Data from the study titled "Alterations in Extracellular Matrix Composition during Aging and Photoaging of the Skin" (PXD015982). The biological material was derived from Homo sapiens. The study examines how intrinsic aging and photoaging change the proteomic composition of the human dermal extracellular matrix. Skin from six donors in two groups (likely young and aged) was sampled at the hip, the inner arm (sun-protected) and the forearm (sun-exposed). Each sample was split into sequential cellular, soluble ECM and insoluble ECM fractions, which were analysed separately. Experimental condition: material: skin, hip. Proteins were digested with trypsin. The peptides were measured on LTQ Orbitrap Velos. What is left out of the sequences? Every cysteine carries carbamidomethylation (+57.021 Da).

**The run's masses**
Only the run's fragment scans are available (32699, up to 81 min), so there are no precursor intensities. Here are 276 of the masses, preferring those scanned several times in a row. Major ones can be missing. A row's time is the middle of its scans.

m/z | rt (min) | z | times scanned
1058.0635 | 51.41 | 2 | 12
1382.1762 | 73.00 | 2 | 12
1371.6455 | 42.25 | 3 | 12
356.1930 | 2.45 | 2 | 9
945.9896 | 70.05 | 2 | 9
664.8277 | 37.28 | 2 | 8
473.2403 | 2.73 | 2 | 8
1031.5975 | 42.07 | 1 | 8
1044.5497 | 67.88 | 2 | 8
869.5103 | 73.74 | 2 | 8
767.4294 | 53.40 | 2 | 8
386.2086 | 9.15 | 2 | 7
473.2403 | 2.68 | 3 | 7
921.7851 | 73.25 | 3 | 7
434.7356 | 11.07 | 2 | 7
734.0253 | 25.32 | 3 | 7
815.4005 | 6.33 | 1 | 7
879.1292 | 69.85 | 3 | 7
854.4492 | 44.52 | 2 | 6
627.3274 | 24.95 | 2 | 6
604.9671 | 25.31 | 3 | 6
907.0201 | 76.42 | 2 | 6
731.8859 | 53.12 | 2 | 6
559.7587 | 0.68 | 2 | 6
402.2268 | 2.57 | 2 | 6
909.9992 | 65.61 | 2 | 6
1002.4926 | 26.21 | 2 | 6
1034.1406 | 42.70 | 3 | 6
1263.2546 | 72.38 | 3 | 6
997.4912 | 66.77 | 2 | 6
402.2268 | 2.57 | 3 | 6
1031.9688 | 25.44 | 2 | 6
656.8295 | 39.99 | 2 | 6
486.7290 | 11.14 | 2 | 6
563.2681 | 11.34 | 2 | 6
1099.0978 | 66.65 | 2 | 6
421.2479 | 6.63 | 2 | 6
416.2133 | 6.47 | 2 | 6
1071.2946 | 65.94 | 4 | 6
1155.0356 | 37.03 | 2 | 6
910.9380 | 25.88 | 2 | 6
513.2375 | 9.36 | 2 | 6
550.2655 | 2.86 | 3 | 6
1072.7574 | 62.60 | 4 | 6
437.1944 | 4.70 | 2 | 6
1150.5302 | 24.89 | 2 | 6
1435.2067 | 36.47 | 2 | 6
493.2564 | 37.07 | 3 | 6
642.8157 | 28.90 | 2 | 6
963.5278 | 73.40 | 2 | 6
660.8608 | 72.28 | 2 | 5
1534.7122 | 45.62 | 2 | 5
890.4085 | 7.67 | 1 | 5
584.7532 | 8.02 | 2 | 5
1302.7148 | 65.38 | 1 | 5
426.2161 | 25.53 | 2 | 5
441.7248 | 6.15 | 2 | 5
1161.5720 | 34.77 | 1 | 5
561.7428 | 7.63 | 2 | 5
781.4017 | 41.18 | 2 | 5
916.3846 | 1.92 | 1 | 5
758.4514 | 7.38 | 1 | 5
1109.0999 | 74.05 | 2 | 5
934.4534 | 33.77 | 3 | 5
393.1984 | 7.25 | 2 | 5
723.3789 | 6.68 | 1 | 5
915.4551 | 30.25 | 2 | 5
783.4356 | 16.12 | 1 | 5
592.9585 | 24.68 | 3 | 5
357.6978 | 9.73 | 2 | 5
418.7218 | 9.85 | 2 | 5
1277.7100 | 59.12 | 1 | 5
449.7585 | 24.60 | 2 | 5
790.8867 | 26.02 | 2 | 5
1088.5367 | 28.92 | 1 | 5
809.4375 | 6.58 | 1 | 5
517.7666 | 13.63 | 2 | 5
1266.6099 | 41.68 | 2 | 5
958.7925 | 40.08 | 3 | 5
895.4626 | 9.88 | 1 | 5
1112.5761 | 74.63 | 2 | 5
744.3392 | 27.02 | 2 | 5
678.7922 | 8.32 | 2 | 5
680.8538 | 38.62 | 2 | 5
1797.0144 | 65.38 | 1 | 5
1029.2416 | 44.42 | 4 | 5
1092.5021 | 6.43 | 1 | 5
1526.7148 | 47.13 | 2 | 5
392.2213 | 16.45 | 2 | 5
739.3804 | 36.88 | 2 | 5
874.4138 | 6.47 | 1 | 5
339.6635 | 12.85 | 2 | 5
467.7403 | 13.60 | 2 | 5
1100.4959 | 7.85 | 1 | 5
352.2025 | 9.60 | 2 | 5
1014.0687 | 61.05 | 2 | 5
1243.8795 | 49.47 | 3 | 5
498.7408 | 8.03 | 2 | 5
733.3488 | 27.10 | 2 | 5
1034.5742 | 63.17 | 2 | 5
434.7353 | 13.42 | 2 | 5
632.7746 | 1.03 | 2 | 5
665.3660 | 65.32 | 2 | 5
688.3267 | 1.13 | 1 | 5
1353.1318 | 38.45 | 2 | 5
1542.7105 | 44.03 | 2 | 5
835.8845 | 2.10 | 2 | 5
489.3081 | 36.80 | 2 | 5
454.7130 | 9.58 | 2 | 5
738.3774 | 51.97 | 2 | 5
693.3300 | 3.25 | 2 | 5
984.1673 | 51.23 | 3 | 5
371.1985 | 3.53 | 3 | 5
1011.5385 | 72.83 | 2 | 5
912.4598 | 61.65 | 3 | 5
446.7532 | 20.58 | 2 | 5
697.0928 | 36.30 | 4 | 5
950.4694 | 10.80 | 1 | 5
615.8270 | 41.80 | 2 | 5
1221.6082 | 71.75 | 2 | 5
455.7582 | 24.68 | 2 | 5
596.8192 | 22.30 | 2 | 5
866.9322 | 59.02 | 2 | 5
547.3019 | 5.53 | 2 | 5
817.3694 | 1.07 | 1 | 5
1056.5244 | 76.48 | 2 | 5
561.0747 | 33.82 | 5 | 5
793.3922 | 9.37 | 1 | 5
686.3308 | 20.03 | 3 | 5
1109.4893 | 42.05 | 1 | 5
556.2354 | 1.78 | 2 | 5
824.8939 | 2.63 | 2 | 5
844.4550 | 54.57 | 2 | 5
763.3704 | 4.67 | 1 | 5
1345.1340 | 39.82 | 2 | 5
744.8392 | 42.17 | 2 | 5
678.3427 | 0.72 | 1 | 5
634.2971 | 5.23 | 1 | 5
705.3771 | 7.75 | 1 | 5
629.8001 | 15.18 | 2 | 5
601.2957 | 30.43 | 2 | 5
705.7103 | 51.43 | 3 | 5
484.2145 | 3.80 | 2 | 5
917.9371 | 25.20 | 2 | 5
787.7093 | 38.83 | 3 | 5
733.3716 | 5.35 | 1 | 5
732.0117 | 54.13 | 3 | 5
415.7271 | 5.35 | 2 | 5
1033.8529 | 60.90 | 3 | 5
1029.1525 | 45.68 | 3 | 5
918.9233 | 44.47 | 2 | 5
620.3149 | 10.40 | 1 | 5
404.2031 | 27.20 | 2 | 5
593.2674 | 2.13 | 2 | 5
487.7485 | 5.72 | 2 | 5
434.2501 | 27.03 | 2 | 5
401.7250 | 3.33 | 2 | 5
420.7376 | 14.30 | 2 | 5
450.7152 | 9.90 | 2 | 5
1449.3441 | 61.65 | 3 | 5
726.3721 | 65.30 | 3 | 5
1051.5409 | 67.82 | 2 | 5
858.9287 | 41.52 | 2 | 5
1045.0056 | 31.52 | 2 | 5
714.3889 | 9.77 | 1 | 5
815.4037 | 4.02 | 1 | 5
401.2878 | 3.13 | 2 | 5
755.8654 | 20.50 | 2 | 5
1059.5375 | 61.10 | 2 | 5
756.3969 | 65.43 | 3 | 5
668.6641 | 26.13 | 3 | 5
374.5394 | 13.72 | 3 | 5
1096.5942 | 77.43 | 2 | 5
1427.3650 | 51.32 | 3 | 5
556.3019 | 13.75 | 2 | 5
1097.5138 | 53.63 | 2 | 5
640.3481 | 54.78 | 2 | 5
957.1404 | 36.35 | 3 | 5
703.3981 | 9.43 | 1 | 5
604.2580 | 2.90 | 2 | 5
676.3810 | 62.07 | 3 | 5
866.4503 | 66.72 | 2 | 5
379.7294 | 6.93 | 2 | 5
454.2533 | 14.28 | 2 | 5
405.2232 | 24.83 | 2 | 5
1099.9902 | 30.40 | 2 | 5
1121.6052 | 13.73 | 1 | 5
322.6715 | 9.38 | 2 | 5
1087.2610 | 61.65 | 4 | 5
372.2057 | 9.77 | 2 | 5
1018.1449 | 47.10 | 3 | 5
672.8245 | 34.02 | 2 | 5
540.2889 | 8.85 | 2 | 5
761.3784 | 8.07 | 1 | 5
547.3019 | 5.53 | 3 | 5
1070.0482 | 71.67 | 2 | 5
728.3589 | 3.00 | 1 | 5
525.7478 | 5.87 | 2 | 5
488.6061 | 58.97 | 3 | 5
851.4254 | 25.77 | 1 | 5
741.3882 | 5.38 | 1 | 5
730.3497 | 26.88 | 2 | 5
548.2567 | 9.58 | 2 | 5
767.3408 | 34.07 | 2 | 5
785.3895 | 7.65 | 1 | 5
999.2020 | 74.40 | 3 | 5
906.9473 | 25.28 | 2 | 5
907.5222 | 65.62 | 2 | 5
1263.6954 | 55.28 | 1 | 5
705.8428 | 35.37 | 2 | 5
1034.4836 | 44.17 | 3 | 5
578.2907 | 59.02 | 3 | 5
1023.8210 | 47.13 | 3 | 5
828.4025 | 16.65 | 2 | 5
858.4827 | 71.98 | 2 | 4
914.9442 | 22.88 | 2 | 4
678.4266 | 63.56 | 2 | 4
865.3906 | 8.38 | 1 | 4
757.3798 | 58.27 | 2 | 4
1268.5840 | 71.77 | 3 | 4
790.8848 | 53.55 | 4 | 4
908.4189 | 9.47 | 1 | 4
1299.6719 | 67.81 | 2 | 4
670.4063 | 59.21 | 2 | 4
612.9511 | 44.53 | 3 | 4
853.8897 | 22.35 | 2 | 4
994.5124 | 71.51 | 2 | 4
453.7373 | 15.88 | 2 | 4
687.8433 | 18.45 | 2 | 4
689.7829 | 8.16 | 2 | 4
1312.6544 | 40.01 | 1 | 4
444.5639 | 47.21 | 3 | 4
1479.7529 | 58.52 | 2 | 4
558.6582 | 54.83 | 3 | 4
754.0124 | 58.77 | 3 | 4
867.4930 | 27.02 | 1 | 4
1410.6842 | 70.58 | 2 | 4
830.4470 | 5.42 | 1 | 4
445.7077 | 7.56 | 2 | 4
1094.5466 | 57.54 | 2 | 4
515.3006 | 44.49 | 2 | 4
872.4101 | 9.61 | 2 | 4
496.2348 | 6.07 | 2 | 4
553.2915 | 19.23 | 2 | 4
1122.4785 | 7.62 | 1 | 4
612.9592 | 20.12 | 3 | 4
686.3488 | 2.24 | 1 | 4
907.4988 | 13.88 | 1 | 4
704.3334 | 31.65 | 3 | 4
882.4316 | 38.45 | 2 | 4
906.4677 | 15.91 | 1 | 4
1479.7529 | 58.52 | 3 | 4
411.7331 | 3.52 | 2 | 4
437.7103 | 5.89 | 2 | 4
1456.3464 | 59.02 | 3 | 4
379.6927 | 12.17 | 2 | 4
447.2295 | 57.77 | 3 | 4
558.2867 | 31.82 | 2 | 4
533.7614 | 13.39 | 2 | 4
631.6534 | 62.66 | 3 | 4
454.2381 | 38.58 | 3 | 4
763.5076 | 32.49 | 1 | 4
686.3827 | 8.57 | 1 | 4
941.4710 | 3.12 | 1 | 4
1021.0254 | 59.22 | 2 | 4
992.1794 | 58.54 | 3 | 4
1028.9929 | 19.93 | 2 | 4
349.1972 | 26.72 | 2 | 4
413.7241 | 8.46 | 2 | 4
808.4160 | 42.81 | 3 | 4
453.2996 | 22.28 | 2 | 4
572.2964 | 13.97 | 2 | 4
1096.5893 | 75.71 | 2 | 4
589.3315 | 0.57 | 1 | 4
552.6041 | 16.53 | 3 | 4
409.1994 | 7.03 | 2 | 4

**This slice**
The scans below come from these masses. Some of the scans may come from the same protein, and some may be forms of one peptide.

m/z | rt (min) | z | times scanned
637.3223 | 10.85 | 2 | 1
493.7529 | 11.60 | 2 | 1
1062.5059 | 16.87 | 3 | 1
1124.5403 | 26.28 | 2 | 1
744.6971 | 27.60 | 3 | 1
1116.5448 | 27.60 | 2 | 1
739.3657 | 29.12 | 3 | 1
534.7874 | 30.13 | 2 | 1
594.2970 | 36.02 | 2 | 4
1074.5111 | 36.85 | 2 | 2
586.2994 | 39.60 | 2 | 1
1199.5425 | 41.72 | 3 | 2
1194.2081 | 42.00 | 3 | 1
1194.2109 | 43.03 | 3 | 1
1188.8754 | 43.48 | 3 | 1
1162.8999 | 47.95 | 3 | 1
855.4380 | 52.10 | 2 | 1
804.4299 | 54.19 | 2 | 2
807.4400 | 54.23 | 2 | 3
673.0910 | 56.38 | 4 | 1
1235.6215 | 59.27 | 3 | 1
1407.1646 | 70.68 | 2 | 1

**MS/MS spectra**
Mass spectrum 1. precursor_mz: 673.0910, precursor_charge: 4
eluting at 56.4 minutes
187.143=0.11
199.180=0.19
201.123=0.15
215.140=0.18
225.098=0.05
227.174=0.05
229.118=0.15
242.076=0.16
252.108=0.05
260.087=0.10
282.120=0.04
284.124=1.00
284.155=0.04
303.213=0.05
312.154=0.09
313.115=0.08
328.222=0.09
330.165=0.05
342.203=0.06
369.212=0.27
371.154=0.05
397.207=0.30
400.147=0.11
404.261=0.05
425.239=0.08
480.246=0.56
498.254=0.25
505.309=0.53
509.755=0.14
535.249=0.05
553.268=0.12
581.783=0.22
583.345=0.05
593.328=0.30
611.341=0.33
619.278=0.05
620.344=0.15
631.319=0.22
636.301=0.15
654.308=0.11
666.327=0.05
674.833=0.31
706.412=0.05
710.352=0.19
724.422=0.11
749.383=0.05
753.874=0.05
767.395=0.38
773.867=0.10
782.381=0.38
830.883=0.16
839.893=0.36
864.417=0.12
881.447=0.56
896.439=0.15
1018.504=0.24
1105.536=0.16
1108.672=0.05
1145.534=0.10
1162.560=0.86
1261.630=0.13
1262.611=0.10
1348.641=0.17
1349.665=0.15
Identified fragments: y9+ (1018.504), y9++ (509.755), y16+++ (593.328), b3+ +[Gln->pyro-Glu]-QSL (312.154), b11+ (1162.560), b11++ (581.783), b12+ +V (1261.630), b12++ (631.319), b13++ +S (674.833), b11-NH3+ (1145.534), b13-NH3++ (666.327)
First choice: [Gln->pyro-Glu]-QSLSQAGEQIHVSLPLSQQVANESR (fair, 70%)

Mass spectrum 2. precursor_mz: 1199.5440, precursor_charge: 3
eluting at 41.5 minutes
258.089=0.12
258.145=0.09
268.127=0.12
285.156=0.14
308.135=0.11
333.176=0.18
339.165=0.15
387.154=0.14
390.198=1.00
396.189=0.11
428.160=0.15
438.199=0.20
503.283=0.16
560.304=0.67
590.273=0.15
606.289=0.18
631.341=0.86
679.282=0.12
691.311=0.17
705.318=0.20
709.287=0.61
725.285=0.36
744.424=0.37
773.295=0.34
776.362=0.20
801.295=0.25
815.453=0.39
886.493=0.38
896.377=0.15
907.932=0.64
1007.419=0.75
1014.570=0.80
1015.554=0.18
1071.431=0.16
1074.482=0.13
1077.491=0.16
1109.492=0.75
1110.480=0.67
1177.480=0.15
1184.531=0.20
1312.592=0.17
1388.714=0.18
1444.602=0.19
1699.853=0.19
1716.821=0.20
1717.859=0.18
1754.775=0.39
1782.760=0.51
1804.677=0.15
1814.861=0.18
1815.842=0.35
Identified fragments: y3+ +GEK (333.176), y4+ +G (390.198), y5+ +I (503.283), y6+ +G (560.304), y7+ +A (631.341), y8+ +I (744.424), y9+ +A (815.453), y10+ +A (886.493), y12+ +GA (1014.570), y20+ (1814.861), y20++ (907.932), b8+ (709.287), b11+ +P[Oxidation]GQ (1007.419), b13+ +P[Oxidation]G (1177.480), b16+ +PP[Oxidation]G (1444.602), b20+ (1782.760), y2-H2O+ (258.145), a20+ (1754.775), internal-PC (258.089), internal-P[Oxidation]GP (268.127), internal-GVGA (285.156), internal-GHP[Oxidation] (308.135), internal-P[Oxidation]PGA (339.165), internal-QP[Oxidation]GP (396.189), internal-P[Oxidation]GPC (428.160), internal-P[Oxidation]GPP[Oxidation]G (438.199)
First choice: GSEGSPGHP[Oxidation]GQP[Oxidation]GPP[Oxidation]GP[Oxidation]PGAP[Oxidation]GPCCGGVGAAAIAGIGGEK (speculative, 15%); or GSEGSPGHP[Oxidation]GQP[Oxidation]GP[Oxidation]PGPP[Oxidation]GAP[Oxidation]GPCCGGVGAAAIAGIGGEK (speculative, 15%)
These differ only in where the modification sits.

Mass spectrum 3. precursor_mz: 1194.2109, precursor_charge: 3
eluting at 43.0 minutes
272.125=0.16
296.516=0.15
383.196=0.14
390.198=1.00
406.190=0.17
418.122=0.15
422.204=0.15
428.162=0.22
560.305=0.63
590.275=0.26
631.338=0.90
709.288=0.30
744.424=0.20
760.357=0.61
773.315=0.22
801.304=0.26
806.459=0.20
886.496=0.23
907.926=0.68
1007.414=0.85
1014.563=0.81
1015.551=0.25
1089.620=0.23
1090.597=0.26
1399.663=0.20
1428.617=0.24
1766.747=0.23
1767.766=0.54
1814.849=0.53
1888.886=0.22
Identified fragments: y4+ (390.198), y6+ +GI (560.305), y7+ +A (631.338), y8+ +I (744.424), y10+ +AA (886.496), y12+ +GA (1014.563), y20+ (1814.849), y20++ (907.926), b8+ (709.288), b11+ +P[Oxidation]GQ (1007.414), b16+ (1428.617), internal-PCC (418.122), internal-P[Oxidation]GPPG (422.204), internal-P[Oxidation]GPC (428.162)
First choice: GSEGSPGHP[Oxidation]GQP[Oxidation]GPPGPP[Oxidation]GAP[Oxidation]GPCCGGVGAAAIAGIGGEK (speculative, 30%)

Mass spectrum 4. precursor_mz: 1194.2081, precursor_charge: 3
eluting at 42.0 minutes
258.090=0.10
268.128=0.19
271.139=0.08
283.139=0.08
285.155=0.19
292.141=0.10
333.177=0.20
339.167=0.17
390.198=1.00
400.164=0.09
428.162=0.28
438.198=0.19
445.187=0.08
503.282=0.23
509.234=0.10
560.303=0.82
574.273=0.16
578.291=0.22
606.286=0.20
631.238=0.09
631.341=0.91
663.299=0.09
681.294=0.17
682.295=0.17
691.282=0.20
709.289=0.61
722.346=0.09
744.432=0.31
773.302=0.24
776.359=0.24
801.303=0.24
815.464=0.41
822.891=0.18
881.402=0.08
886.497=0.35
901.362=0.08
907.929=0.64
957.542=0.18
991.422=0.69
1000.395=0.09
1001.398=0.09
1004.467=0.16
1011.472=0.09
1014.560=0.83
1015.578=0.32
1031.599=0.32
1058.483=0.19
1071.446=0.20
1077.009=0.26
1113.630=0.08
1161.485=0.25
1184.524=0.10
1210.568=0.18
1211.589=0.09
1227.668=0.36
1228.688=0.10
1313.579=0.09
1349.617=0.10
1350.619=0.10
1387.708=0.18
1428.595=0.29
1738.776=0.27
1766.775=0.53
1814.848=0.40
Identified fragments: y3+ +GEK (333.177), y4+ +G (390.198), y5+ +I (503.282), y6+ +G (560.303), y7+ +A (631.341), y9+ +AI (815.464), y10+ +A (886.497), y11+ +A (957.542), y12+ +G (1014.560), y13+ +V (1113.630), y15+ +GG (1227.668), y16+ +C (1387.708), y18++ +PC (822.891), y20+ +P[Oxidation]G (1814.848), y20++ (907.929), y24++ (1077.009), y27++ +PP[Oxidation]G (1210.568), b8+ (709.289), b11+ +PGQ (991.422), b13+ +P[Oxidation]G (1161.485), b20+ (1766.775), y30-H2O++ (1350.619), b8-H2O+ (691.282), a8+ (681.294), a20+ (1738.776), internal-PC (258.090), internal-P[Oxidation]GP (268.128), internal-GGVG (271.139), internal-PGQ (283.139), internal-GVGA (285.155), internal-PGH (292.141), internal-PP[Oxidation]GA (339.167), internal-P[Oxidation]GPC (428.162), internal-P[Oxidation]GPP[Oxidation]G (438.198), internal-P[Oxidation]GPP[Oxidation]GA (509.234), internal-PGHPGQ (574.273)
First choice: GSEGSPGHPGQP[Oxidation]GPP[Oxidation]GPP[Oxidation]GAP[Oxidation]GPCCGGVGAAAIAGIGGEK (speculative, 35%)

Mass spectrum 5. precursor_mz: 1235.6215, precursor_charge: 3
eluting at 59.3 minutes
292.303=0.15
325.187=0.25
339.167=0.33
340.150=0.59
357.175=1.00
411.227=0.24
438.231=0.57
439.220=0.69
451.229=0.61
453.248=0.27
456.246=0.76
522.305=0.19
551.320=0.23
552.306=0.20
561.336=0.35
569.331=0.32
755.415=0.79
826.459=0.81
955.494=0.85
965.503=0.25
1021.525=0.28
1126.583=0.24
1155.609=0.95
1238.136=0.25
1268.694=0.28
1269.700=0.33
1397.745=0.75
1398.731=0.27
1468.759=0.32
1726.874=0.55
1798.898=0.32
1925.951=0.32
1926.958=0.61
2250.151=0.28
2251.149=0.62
Identified fragments: y5+ (561.336), y7+ +GH (755.415), y8+ +A (826.459), y9+ +E (955.494), y11+ +TV (1155.609), y12+ +L (1268.694), y13+ +E (1397.745), y14+ +A (1468.759), y16+ +EE (1726.874), y18+ +QA (1925.951), y21+ +PQV (2250.151), y24++ +PGA (1238.136), b3+ +QVE (357.175), b4+ +V (456.246), b5+ +I (569.331), b3-H2O+ (339.167), b3-NH3+ (340.150), b4-H2O+ (438.231), b4-NH3+ (439.220), b5-H2O+ (551.320), b5-NH3+ (552.306), internal-PQV (325.187), internal-PGAPQ (451.229), internal-PQVQ (453.248), y12+ isotope (1269.700), y18+ isotope (1926.958), y21+ isotope (2251.149)
First choice: QVEVIVDTGAM[Oxidation]APGAPQVQAEEAELTVEAGHTATLR (good, 90%)

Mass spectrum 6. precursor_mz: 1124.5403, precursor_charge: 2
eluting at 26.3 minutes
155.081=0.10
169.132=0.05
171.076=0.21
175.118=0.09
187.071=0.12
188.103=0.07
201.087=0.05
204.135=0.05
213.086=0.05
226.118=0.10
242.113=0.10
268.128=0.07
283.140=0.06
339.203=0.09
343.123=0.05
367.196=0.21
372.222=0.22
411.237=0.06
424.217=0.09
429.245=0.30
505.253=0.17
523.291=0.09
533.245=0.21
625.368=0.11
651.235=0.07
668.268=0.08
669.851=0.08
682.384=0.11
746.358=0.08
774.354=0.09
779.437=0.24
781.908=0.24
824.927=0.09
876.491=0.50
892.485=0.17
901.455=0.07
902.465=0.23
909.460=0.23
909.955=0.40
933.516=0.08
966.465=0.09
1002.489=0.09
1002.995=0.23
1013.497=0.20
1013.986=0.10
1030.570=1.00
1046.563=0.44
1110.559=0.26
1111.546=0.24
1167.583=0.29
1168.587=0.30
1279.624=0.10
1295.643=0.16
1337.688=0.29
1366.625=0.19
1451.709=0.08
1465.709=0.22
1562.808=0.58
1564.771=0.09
Identified fragments: y2+ +GK (204.135), y4+ +PA (372.222), y5+ +G (429.245), y7+ +PV (625.368), y8+ +G (682.384), y9+ +P (779.437), y10+ +P (876.491), y11+ +G (933.516), y12+ +P[Oxidation] (1046.563), y15+ +PGH (1337.688), y18+ +PGA (1562.808), y18++ (781.908), y21++ +P[Oxidation]GA (902.465), b2+ +GE (187.071), b8-H2O+ (668.268), b24-H2O++ (1013.986), internal-GAP (226.118), internal-P[Oxidation]GA (242.113), internal-P[Oxidation]GP (268.128), internal-GAPG (283.140)
First choice: GENGSP[Oxidation]GAPGAPGHP[Oxidation]GPPGPVGPAGK (speculative, 35%); or GENGSP[Oxidation]GAPGAP[Oxidation]GHPGPPGPVGPAGK (speculative, 35%)
These differ only in where the modification sits.

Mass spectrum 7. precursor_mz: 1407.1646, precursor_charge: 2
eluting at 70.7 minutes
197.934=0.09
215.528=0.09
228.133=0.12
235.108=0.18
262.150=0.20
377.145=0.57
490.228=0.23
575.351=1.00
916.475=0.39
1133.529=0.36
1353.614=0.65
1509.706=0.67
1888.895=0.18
Identified fragments: y2+ +SR (262.150), y5+ +SLI (575.351), y8+ +PED (916.475), y10+ +GC (1133.529), y12+ +GY (1353.614), y14+ +GV (1509.706), b3+ +DFN (377.145), b4+ +L (490.228), a2+ (235.108), internal-NL (228.133)
First choice: DFNLLEQTETLGVGYGCPEDSLISR (good, 90%)

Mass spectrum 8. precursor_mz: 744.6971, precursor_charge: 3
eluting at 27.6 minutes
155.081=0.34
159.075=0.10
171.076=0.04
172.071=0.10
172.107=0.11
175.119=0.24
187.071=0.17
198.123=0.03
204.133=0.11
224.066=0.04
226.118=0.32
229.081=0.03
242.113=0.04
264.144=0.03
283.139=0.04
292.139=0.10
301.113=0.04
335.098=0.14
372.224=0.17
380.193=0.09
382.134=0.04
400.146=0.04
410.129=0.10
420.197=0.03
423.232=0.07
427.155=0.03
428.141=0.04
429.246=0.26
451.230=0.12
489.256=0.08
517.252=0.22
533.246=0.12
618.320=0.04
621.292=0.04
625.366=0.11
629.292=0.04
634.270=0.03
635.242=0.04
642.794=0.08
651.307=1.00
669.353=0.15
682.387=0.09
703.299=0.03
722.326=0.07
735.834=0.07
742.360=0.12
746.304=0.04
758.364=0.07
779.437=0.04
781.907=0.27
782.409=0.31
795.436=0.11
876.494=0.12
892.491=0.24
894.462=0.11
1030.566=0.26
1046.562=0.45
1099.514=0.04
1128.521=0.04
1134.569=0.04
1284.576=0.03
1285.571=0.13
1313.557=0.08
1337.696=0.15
Identified fragments: y2+ +GK (204.133), y4+ +PA (372.224), y5+ +G (429.246), y7+ +PV (625.366), y8+ +G (682.387), y9+ +P[Oxidation] (795.436), y10+ +P (892.491), y12+ +PG (1046.562), y15+ +PGH (1337.696), y15++ (669.353), y18++ +PGA (781.907), y21++ +PGA (894.462), b2+ +GE (187.071), b3+ +N (301.113), b5-H2O+ (427.155), b5-NH3+ (428.141), a2+ (159.075), internal-PGA (226.118), internal-GSP (242.113), internal-GAPG (283.139), internal-PGH (292.139), internal-PGAPG (380.193), internal-PGAPGA (451.230), internal-PGAPGH (517.252), y18++ isotope (782.409)
First choice: GENGSPGAPGAPGHPGPP[Oxidation]GPVGPAGK (tentative, 55%); or GENGSPGAPGAPGHP[Oxidation]GPPGPVGPAGK (speculative, 15%)
These differ only in where the modification sits.

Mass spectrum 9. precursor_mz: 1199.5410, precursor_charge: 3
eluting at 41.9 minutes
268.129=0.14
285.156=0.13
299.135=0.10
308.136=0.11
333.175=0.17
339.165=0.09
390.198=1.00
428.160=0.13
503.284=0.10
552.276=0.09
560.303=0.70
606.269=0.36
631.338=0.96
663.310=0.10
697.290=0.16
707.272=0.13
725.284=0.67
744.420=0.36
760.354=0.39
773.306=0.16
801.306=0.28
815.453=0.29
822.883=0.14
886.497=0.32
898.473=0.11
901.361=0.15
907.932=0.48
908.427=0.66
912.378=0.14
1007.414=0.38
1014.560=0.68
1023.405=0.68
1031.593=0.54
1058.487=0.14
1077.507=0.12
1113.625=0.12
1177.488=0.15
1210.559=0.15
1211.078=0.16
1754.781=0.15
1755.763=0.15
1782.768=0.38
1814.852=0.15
Identified fragments: y3+ +GEK (333.175), y4+ +G (390.198), y5+ +I (503.284), y6+ +G (560.303), y7+ +A (631.338), y8+ +I (744.420), y9+ +A (815.453), y10+ +A (886.497), y12+ +GA (1014.560), y13+ +V (1113.625), y18++ (822.883), y20+ +P[Oxidation]G (1814.852), y20++ (907.932), y27++ (1210.559), b8+ (725.284), b11+ +P[Oxidation]GQ (1023.405), b13+ +PG (1177.488), b20+ (1782.768), b8-H2O+ (707.272), a8+ (697.290), a20+ (1754.781), internal-GPP[Oxidation] (268.129), internal-GVGA (285.156), internal-P[Oxidation]GQ (299.135), internal-P[Oxidation]GH (308.136), internal-PP[Oxidation]GA (339.165), internal-P[Oxidation]GPC (428.160), y20++ isotope (908.427)
First choice: GSEGSP[Oxidation]GHP[Oxidation]GQPGPP[Oxidation]GPP[Oxidation]GAP[Oxidation]GPCCGGVGAAAIAGIGGEK (speculative, 30%)

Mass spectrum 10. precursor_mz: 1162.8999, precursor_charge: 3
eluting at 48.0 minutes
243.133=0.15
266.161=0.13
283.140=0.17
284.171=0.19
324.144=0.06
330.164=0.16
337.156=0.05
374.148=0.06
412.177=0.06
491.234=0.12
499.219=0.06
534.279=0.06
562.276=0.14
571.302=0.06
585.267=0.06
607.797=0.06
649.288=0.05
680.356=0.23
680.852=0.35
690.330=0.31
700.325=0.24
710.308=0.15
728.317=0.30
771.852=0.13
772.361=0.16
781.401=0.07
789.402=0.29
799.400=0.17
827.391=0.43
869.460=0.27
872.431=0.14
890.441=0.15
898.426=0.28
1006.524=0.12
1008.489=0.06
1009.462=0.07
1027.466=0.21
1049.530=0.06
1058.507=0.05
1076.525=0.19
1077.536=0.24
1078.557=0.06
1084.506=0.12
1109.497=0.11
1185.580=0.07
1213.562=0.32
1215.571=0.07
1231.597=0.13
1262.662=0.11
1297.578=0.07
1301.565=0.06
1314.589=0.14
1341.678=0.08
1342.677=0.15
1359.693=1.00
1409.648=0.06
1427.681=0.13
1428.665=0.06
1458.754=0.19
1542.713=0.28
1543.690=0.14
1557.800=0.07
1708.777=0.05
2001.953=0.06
Identified fragments: y2+ +HK (284.171), y4+ +TW (571.302), y7+ +AQV (869.460), y8+ +H (1006.524), y11+ +GQA (1262.662), y12+ +P (1359.693), y12++ (680.356), y13+ +V (1458.754), y14+ +V (1557.800), b2+ +IE (243.133), b3+ +S (330.164), b7+ (728.317), b8+ +V (827.391), b9+ +A (898.426), b10+ +E (1027.466), b11+ +G (1084.506), b13+ +ET (1314.589), b14+ +L (1427.681), b15+ +D (1542.713), b15++ (771.852), y2-H2O+ (266.161), y6-NH3+ (781.401), y12-H2O+ (1341.678), y12-NH3+ (1342.677), y19-NH3++ (1078.557), b7-H2O+ (710.308), b10-H2O+ (1009.462), b14-H2O+ (1409.648), a7+ (700.325), a8+ (799.400), internal-PGQ (283.140), internal-WH (324.144), internal-NCV (374.148), internal-PGQAH (491.234), internal-PGQAHA (562.276), y12++ isotope (680.852)
First choice: IESSSSHVAEGETLDLNCVVPGQAHAQVTWHK (firm, 99%)

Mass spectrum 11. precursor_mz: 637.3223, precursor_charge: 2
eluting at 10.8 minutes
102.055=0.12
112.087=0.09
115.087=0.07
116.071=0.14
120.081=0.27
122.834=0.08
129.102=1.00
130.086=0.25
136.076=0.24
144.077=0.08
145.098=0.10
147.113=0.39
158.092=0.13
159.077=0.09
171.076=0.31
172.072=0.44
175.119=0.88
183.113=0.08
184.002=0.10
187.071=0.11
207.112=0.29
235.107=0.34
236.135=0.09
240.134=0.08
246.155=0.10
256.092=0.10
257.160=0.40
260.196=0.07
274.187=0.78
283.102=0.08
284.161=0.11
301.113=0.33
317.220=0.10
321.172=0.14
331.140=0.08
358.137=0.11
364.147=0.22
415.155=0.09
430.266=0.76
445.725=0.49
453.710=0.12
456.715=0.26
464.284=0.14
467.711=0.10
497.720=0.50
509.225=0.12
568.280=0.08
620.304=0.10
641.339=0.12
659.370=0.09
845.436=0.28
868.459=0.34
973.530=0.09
Identified fragments: y1+ +K (147.113), y2+ +L (260.196), y3+ +G (317.220), y4+ +P[Oxidation] (430.266), y7+ +TGA (659.370), y9+ +GE (845.436), y10+ +K (973.530), b2+ +NG (172.072), b3+ +E (301.113), y1-H2O+ (129.102), y1-NH3+ (130.086), b3-H2O+ (283.102), a2+ (144.077), internal-P[Oxidation]GL (284.161), immonium E (102.055)
First choice: NGEKGETGAP[Oxidation]GLK (good, 90%)

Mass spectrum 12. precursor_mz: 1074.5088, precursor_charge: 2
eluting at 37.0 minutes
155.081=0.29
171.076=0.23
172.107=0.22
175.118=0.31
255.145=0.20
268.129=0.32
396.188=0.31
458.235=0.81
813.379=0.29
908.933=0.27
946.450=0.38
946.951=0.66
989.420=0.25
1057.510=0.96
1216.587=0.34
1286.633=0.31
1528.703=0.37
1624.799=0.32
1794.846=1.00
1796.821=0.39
Identified fragments: y1+ +R (175.118), y4+ +PGE (458.235), y10+ (1057.510), y13+ +AGT (1286.633), y17+ (1624.799), y19+ +P[Oxidation]G (1794.846), y20++ +P (946.450), a3+ (172.107), internal-GP (155.081), internal-P[Oxidation]G (171.076), internal-GPP[Oxidation] (268.129), y20++ isotope (946.951)
First choice: GAAGPP[Oxidation]GPP[Oxidation]GAAGTP[Oxidation]GLQGMPGER (speculative, 30%)

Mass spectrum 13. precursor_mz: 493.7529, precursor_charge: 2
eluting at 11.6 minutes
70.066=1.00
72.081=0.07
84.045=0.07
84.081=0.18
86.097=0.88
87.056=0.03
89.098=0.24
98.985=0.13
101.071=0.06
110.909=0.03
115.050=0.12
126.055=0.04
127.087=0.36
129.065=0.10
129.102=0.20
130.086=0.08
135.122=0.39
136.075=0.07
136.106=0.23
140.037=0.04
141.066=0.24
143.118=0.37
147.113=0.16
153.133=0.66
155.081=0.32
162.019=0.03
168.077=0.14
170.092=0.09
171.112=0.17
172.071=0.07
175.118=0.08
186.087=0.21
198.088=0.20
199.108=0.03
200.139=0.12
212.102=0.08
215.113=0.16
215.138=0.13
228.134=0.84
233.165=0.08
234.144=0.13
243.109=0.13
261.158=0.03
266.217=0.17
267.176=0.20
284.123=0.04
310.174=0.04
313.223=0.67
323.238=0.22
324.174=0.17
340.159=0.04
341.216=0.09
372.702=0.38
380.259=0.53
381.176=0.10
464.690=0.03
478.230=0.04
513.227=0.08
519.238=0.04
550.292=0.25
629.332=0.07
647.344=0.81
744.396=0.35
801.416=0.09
Identified fragments: y1+ +K[Label:13C(6)] (153.133), y3+ +GG (267.176), y6+ +GPE (550.292), y7+ +P (647.344), y7++ (324.174), y8+ +P (744.396), y8++ (372.702), y9+ +G (801.416), b2+ +GG (115.050), b3+ +A (186.087), b4+ +G (243.109), b5+ +P (340.159), y1-H2O+ (135.122), y1-NH3+ (136.106), y7-H2O+ (629.332), b3-H2O+ (168.077), a2+ (87.056), a4+ (215.113), internal-GPE (284.123), internal-PGPE (381.176), internal-PPGPE (478.230), immonium P (70.066), immonium E-H2O (84.045)
First choice: GGAGPPGPEGGK[Label:13C(6)] (firm, 99%)

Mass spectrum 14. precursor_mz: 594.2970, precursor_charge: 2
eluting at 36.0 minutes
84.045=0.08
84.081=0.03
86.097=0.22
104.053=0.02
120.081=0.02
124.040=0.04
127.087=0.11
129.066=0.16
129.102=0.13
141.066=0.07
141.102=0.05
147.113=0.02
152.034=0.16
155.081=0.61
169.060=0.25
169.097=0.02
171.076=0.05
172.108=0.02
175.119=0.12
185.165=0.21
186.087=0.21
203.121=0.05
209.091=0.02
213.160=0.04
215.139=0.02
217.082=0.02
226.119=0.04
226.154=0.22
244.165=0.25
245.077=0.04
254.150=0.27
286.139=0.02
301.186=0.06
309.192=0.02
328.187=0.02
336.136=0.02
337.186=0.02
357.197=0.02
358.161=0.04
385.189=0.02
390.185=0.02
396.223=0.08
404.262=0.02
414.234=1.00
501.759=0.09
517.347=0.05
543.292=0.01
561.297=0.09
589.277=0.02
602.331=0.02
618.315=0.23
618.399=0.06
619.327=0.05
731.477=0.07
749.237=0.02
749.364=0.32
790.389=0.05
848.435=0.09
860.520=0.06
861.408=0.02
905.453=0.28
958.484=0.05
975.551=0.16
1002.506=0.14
Identified fragments: y1+ +K (147.113), y2+ +P (244.165), y3+ +G (301.186), y4+ +P[Oxidation] (414.234), y5+ +F (561.297), y7+ +MG (749.364), y8+ +V (848.435), y9+ +G (905.453), y10+ +P (1002.506), y10++ (501.759), b2+ +GQ (186.087), y1-H2O+ (129.102), y2-H2O+ (226.154), y4-H2O+ (396.223), b2-NH3+ (169.060), internal-PG-CO (127.087), internal-PG (155.081), internal-P[Oxidation]G (171.076), internal-QP (226.119), internal-PGV (254.150), internal-MGF (336.136), internal-PGVM (385.189), internal-PGVMGF (589.277), immonium Q-NH3 (84.045), immonium K-NH3 (84.081), immonium M (104.053), immonium F (120.081)
First choice: GQPGVMGFP[Oxidation]GPK (firm, 99%)

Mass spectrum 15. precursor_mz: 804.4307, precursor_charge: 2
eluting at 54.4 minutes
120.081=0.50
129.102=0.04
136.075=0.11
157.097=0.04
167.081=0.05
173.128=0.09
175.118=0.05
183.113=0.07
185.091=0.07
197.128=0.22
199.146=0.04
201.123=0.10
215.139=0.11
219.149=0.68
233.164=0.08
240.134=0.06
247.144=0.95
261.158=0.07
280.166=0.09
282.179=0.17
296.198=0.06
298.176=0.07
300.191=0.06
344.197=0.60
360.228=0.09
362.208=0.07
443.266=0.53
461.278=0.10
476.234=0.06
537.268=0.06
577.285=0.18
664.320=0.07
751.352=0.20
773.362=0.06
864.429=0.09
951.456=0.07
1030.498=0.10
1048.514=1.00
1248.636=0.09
Identified fragments: y4+ (476.234), y5+ +T (577.285), y6+ +S (664.320), y7+ +S (751.352), y8+ +L (864.429), y9+ +S (951.456), y10+ +P (1048.514), y12+ +TV (1248.636), b2+ +VF (247.144), b3+ +L (360.228), b4+ +T (461.278), y1-H2O+ (129.102), y10-H2O+ (1030.498), b4-H2O+ (443.266), a2+ (219.149), internal-PS-CO (157.097), internal-PS-H2O (167.081), internal-TV-CO (173.128), internal-TV-H2O (183.113), internal-PS (185.091), internal-VP (197.128), internal-TV (201.123), internal-LT (215.139), internal-FL-CO (233.164), internal-FL (261.158), internal-TVP-H2O (280.166), internal-TVP (298.176), internal-FLT-H2O (344.197), internal-FLT (362.208), immonium F (120.081)
First choice: VFLTVPSLSSTAEEK (firm, 99%)

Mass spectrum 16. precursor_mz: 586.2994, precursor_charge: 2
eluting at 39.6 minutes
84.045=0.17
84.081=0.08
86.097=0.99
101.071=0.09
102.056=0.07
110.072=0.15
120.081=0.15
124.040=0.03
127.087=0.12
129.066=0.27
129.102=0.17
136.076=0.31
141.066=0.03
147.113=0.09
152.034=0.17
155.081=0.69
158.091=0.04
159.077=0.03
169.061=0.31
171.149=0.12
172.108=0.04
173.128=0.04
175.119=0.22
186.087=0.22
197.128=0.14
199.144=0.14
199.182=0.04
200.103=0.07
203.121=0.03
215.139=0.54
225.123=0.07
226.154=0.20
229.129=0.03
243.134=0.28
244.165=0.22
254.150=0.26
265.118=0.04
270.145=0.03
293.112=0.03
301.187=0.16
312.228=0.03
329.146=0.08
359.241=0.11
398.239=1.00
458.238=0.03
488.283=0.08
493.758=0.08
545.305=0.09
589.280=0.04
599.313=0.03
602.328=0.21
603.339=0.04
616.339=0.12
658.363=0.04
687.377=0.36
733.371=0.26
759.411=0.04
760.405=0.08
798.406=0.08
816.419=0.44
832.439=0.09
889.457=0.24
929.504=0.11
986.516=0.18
Relative to scan 14, the neutral mass is about 16.00 Da lighter. The peaks in common include scan 14's b2+, y1+, y2+ and y3+. Moved by the same mass: scan 14's y4+ to 398.239, y5+ to 545.305, y7+ to 733.371, y8+ to 832.439, y9+ to 889.457.
Identified fragments: y1+ +K (147.113), y2+ +P (244.165), y3+ +G (301.187), y4+ +P (398.239), y5+ +F (545.305), y6+ +G (602.328), y7+ +M (733.371), y8+ +V (832.439), y9+ +G (889.457), y10+ +P (986.516), y10++ (493.758), b2+ +GQ (186.087), y1-H2O+ (129.102), y2-H2O+ (226.154), b2-NH3+ (169.061), a2+ (158.091), internal-PGV (254.150), internal-PGVMGF (589.280), immonium Q-NH3 (84.045), immonium K-NH3 (84.081), immonium Q (101.071), immonium F (120.081)
First choice: GQPGVMGFPGPK (firm, 99%)

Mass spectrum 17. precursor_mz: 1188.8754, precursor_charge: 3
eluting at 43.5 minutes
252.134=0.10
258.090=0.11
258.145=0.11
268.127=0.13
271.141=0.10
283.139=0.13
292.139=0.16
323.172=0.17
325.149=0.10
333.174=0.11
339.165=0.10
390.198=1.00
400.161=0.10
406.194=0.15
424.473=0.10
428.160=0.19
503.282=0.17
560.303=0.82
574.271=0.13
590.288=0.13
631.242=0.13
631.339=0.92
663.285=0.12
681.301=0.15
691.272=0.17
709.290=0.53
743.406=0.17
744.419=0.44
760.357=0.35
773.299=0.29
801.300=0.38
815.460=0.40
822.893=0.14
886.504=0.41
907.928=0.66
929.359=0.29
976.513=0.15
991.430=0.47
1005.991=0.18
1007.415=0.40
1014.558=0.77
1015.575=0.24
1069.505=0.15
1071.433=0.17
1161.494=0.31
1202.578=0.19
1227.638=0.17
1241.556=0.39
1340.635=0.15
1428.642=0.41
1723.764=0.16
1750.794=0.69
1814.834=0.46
Identified fragments: y3+ +GEK (333.174), y4+ +G (390.198), y5+ +I (503.282), y6+ +G (560.303), y7+ +A (631.339), y8+ +I (744.419), y9+ +A (815.460), y10+ +A (886.504), y12+ +GA (1014.558), y18++ (822.893), y20+ +P[Oxidation]G (1814.834), y20++ (907.928), y27++ (1202.578), b8+ (709.290), b11+ +P[Oxidation]GQ (1007.415), b13+ +PG (1161.494), b20+ (1750.794), y2-H2O+ (258.145), b8-H2O+ (691.272), internal-PGP (252.134), internal-PC (258.090), internal-GPP[Oxidation] (268.127), internal-GGVG (271.141), internal-GQP (283.139), internal-PGH (292.139), internal-PPGA (323.172), internal-GPP[Oxidation]G (325.149), internal-PGAP[Oxidation] (339.165), internal-P[Oxidation]GPC (428.160)
First choice: GSEGSPGHP[Oxidation]GQPGPP[Oxidation]GPPGAP[Oxidation]GPCCGGVGAAAIAGIGGEK (speculative, 10%); or GSEGSPGHP[Oxidation]GQPGPPGPP[Oxidation]GAP[Oxidation]GPCCGGVGAAAIAGIGGEK (speculative, 10%); or GSEGSPGHPGQP[Oxidation]GPP[Oxidation]GPPGAP[Oxidation]GPCCGGVGAAAIAGIGGEK (speculative, 5%); or GSEGSPGHPGQP[Oxidation]GPPGPP[Oxidation]GAP[Oxidation]GPCCGGVGAAAIAGIGGEK (speculative, 5%)
These differ only in where the modification sits.

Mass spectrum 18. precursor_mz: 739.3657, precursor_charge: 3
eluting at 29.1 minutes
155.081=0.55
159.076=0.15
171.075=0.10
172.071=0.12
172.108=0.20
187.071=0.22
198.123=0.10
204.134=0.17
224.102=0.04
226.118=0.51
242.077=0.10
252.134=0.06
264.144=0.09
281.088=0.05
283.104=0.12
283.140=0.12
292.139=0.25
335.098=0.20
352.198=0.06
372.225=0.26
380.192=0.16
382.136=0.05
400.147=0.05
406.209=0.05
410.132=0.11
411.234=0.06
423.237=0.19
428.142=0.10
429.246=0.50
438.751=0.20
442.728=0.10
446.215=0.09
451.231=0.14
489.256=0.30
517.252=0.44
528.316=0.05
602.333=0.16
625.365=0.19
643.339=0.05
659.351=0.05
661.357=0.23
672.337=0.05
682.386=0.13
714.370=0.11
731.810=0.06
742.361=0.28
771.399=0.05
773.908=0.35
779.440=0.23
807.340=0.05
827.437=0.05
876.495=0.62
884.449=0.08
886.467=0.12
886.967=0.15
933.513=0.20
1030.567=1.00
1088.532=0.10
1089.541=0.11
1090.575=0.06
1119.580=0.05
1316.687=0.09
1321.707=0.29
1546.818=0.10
Identified fragments: y2+ +GK (204.134), y4+ +PA (372.225), y5+ +G (429.246), y6+ +V (528.316), y7+ +P (625.365), y8+ +G (682.386), y9+ +P (779.440), y10+ +P (876.495), y10++ (438.751), y11+ +G (933.513), y12+ +P (1030.567), y15+ +PGH (1321.707), y15++ (661.357), y18+ +PGA (1546.818), y18++ (773.908), y21++ +PGA (886.467), b2+ +GE (187.071), b3-H2O+ (283.104), b5-NH3+ (428.142), b10-NH3+ (807.340), a2+ (159.076), internal-PG (155.081), internal-NG (172.071), internal-PGA (226.118), internal-PGP (252.134), internal-GAPG (283.140), internal-PGH (292.139), internal-PGAPG (380.192), internal-PGPPG (406.209), internal-PGHPG (446.215), internal-PGAPGA (451.231), internal-PGAPGH (517.252), y21++ isotope (886.967)
First choice: GENGSPGAPGAPGHPGPPGPVGPAGK (firm, 99%)

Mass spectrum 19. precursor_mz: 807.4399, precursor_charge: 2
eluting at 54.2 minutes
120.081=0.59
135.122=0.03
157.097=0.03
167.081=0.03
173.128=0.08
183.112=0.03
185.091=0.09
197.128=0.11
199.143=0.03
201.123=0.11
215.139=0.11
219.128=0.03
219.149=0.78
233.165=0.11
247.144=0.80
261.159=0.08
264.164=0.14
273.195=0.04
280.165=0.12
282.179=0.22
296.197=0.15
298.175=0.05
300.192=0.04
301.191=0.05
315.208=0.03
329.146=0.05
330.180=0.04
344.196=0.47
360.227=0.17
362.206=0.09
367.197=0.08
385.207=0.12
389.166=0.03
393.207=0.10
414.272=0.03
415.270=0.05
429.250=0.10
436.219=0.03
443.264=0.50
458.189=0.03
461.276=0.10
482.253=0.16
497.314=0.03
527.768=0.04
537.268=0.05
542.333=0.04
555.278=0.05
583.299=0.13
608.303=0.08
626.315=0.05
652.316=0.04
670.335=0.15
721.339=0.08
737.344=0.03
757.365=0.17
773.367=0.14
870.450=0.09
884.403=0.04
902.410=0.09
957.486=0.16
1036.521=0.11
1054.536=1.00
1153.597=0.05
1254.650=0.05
Against scan 15, this peptide measures about 6.02 Da heavier. Shared peaks include scan 15's b2+, b3+ and b4+. Moved by the same mass: scan 15's y4+ to 482.253, y5+ to 583.299, y6+ to 670.335, y7+ to 757.365, y8+ to 870.450.
Identified fragments: y2+ +EK[Label:13C(6)] (282.179), y4+ +AE (482.253), y5+ +T (583.299), y6+ +S (670.335), y7+ +S (757.365), y8+ +L (870.450), y9+ +S (957.486), y10+ +P (1054.536), y10++ (527.768), y11+ +V (1153.597), y12+ +T (1254.650), b2+ +VF (247.144), b3+ +L (360.227), b4+ +T (461.276), y1-H2O+ (135.122), y2-H2O+ (264.164), y3-H2O+ (393.207), y6-H2O+ (652.316), y10-H2O+ (1036.521), b4-H2O+ (443.264), b5-H2O+ (542.333), a2+ (219.149), internal-PS-CO (157.097), internal-PS-H2O (167.081), internal-TV-CO (173.128), internal-TV-H2O (183.112), internal-PS (185.091), internal-VP (197.128), internal-TV (201.123), internal-LT (215.139), internal-FL-CO (233.165), internal-FL (261.159), internal-TVP-H2O (280.165), internal-TVP (298.175), internal-FLT-H2O (344.196), internal-FLT (362.206), internal-TVPS (385.207), internal-STAE (389.166), immonium F (120.081)
First choice: VFLTVPSLSSTAEEK[Label:13C(6)] (firm, 99%)

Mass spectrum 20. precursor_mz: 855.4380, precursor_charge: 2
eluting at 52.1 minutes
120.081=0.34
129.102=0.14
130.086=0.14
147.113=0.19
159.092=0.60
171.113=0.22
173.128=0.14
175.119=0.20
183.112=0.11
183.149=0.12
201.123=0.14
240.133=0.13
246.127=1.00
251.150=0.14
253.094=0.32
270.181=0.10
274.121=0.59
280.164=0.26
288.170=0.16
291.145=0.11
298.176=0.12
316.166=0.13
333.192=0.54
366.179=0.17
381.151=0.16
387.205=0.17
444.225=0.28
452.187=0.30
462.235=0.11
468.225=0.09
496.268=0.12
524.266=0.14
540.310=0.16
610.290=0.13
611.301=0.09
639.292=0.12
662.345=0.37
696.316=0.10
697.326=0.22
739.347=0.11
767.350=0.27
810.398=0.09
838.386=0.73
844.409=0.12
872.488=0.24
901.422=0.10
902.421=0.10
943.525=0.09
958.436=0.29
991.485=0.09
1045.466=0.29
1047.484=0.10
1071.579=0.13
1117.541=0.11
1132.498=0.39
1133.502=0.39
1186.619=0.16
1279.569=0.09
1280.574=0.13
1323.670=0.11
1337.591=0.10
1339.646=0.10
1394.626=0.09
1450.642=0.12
Identified fragments: y1+ +K (147.113), y2+ +W (333.192), y3+ +E (462.235), y5+ +SL (662.345), y7+ +PI (872.488), y8+ +A (943.525), y10+ +GA (1071.579), y11+ +D (1186.619), y12+ +H (1323.670), b2+ +CL (274.121), b3+ +I (387.205), b4+ +H (524.266), b5+ +D (639.292), b6+ +G (696.316), b7+ +A (767.350), b8+ +A (838.386), b9++ +P (468.225), y1-H2O+ (129.102), y1-NH3+ (130.086), y2-NH3+ (316.166), y3-H2O+ (444.225), b11-H2O+ (1117.541), a2+ (246.127), a4+ (496.268), a5+ (611.301), a8+ (810.398), internal-IS-CO (173.128), internal-IS-H2O (183.112), internal-IS (201.123), internal-AAP (240.133), internal-IH (251.150), internal-HD (253.094), internal-PIS-H2O (280.164), internal-PIS (298.176), internal-IHD (366.179), internal-HDGA (381.151), immonium W (159.092)
First choice: CLIHDGAAPISLEWK (firm, 99%)
Probably co-isolated: GSLGGGFSSGGFSGGSFSR, charge 2, m/z 854.39; its peaks: y1+ (175.119), y7+ (697.326), y9+ (901.422), y10+ (958.436), y11+ (1045.466), y12+ (1132.498), y13+ (1279.569), y16+ (1450.642)

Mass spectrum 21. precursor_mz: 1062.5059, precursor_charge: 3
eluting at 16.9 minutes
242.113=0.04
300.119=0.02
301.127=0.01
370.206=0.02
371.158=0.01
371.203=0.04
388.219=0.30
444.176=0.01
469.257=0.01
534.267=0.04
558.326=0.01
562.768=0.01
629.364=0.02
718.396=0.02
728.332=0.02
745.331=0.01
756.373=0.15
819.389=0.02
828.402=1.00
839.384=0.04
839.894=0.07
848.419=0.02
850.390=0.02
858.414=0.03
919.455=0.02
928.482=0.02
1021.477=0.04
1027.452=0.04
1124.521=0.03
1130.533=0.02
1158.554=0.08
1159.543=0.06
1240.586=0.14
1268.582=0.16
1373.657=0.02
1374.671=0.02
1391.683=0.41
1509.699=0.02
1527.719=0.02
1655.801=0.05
Identified fragments: nothing assigned
First choice: no confident match

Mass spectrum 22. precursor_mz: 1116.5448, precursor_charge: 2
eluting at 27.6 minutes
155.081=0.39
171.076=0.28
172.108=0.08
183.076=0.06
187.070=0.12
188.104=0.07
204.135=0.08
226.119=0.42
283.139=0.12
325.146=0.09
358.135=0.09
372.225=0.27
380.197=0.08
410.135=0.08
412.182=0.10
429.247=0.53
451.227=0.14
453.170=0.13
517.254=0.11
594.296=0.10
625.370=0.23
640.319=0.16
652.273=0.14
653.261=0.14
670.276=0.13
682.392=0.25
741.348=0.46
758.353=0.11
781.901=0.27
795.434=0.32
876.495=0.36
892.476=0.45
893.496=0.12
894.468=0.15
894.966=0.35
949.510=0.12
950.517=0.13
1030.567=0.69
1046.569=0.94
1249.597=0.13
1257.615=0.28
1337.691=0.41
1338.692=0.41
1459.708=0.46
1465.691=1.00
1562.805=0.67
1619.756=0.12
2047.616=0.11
Compared with scan 18, the neutral mass is about 16.00 Da heavier. Shared peaks include that scan's b2+, y2+, y4+, y5+, y7+ and y8+. Moved by the same mass: that scan's y9+ to 795.434, y10+ to 892.476, y11+ to 949.510, y12+ to 1046.569, y15+ to 1337.691.
Identified fragments: y2+ +GK (204.135), y4+ +PA (372.225), y5+ +G (429.247), y7+ +PV (625.370), y8+ +G (682.392), y9+ +P[Oxidation] (795.434), y10+ +P (892.476), y11+ +G (949.510), y12+ +P (1046.569), y15+ +PGH (1337.691), y18+ +PGA (1562.805), y18++ (781.901), y21++ +PGA (894.468), b2+ +GE (187.070), b4+ +NG (358.135), b8+ (670.276), b8-H2O+ (652.273), b8-NH3+ (653.261), internal-PG (155.081), internal-P[Oxidation]G (171.076), internal-PGA (226.119), internal-GAPG (283.139), internal-PGAPGA (451.227), internal-PGAPGH (517.254), y11+ isotope (950.517), y15+ isotope (1338.692)
First choice: GENGSPGAPGAPGHPGPP[Oxidation]GPVGPAGK (fair, 70%)

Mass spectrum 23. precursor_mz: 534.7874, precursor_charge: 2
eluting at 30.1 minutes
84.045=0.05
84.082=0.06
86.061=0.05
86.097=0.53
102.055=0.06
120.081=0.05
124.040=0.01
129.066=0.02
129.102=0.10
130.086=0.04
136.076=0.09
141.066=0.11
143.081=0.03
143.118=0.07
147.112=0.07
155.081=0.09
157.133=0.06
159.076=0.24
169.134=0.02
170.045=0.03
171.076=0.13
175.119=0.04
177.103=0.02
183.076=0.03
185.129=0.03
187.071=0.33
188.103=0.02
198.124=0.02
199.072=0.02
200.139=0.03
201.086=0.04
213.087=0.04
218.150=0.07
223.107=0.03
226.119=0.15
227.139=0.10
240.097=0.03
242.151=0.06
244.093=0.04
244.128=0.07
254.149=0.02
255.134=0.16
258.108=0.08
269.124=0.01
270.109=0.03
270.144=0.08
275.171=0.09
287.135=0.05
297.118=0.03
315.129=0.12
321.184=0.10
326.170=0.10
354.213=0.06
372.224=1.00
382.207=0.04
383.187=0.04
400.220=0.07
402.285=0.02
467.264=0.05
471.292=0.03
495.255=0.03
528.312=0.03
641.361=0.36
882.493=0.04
Identified fragments: y1+ +K (147.112), y2+ +A (218.150), y3+ +G (275.171), y4+ +P (372.224), y5+ +V (471.292), y6+ +G (528.312), y7+ +P[Oxidation] (641.361), y7++ (321.184), b2+ +GE (187.071), b3+ +A (258.108), b4+ +G (315.129), y1-H2O+ (129.102), y1-NH3+ (130.086), y2-H2O+ (200.139), y4-H2O+ (354.213), b3-H2O+ (240.097), b4-H2O+ (297.118), a2+ (159.076), a4+ (287.135), internal-AG (129.066), internal-P[Oxidation]G-CO (143.081), internal-PG (155.081), internal-P[Oxidation]G (171.076), internal-EA-H2O (183.076), internal-EA (201.086), internal-PGA (226.119), internal-IP[Oxidation] (227.139), internal-AGI (242.151), internal-GVP (254.149), internal-P[Oxidation]GV (270.144), internal-P[Oxidation]GVPGA (495.255), immonium E-H2O (84.045), immonium K-NH3 (84.082), immonium L/I (86.097), immonium E (102.055)
First choice: GEAGIP[Oxidation]GVPGAK (good, 90%)

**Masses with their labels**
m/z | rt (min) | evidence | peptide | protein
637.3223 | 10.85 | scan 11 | NGEKGETGAP[Oxidation]GLK | COL3A1
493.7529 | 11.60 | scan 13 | GGAGPPGPEGGK[Label:13C(6)] | COL3A1
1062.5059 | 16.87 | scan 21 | no label | -
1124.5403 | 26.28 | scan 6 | GENGSP[Oxidation]GAPGAPGHP[Oxidation]GPPGPVGPAGK (only a guess) | COL3A1, if the peptide is right
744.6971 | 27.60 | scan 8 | GENGSPGAPGAPGHPGPP[Oxidation]GPVGPAGK (uncertain) | COL3A1, if the peptide is right
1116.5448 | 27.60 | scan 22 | GENGSPGAPGAPGHPGPP[Oxidation]GPVGPAGK (uncertain) | COL3A1, if the peptide is right
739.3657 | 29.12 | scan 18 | GENGSPGAPGAPGHPGPPGPVGPAGK | COL3A1
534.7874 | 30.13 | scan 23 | GEAGIP[Oxidation]GVPGAK | COL3A1
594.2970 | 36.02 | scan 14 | GQPGVMGFP[Oxidation]GPK | COL3A1 (or a close relative)
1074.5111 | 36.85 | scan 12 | GAAGPP[Oxidation]GPP[Oxidation]GAAGTP[Oxidation]GLQGMPGER (only a guess) | COL3A1, if the peptide is right
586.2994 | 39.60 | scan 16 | GQPGVMGFPGPK | COL3A1 (or a close relative)
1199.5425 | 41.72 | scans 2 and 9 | GSEGSP[Oxidation]GHP[Oxidation]GQPGPP[Oxidation]GPP[Oxidation]GAP[Oxidation]GPCCGGVGAAAIAGIGGEK (only a guess) | COL3A1, if the peptide is right
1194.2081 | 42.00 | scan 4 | GSEGSPGHPGQP[Oxidation]GPP[Oxidation]GPP[Oxidation]GAP[Oxidation]GPCCGGVGAAAIAGIGGEK (only a guess) | COL3A1, if the peptide is right
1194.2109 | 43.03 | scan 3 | GSEGSPGHP[Oxidation]GQP[Oxidation]GPPGPP[Oxidation]GAP[Oxidation]GPCCGGVGAAAIAGIGGEK (only a guess) | COL3A1, if the peptide is right
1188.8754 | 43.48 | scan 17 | GSEGSPGHP[Oxidation]GQPGPP[Oxidation]GPPGAP[Oxidation]GPCCGGVGAAAIAGIGGEK (only a guess) | COL3A1, if the peptide is right
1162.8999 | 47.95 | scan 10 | IESSSSHVAEGETLDLNCVVPGQAHAQVTWHK | HSPG2
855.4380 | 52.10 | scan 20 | CLIHDGAAPISLEWK | HSPG2
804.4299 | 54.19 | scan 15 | VFLTVPSLSSTAEEK | LAMA4
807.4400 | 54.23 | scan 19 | VFLTVPSLSSTAEEK[Label:13C(6)] | LAMA4
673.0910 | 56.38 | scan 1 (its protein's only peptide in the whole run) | [Gln->pyro-Glu]-QSLSQAGEQIHVSLPLSQQVANESR (uncertain) | OSBPL6 (or a close relative), if the peptide is right (rests on one peptide)
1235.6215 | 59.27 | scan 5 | QVEVIVDTGAM[Oxidation]APGAPQVQAEEAELTVEAGHTATLR | HSPG2
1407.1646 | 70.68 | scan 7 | DFNLLEQTETLGVGYGCPEDSLISR | LAMA4

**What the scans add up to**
- Scans 5, 10 and 20: 3 peptides of Basement membrane-specific heparan sulfate proteoglycan core protein (HSPG2, P98160). These scans cover residues 2731-2762, 3043-3057 and 3197-3232 of its 4391 residues.
- Scans 7, 15 and 19: 2 peptides of Laminin subunit alpha-4 (LAMA4, Q16363). These scans cover residues 945-959 and 1211-1235 of its 1823 residues.
- Scans 11, 13, 14, 16, 18 and 23: 5 peptides of Collagen alpha-1(III) chain (COL3A1, P02461). These scans cover residues 272-284, 450-461, 573-584, 696-707 and 1035-1060 of its 1466 residues. 1 of the peptides could also come from a close relative. Scans 2, 3, 4, 6, 8, 9, 12, 17 and 22 may belong here too.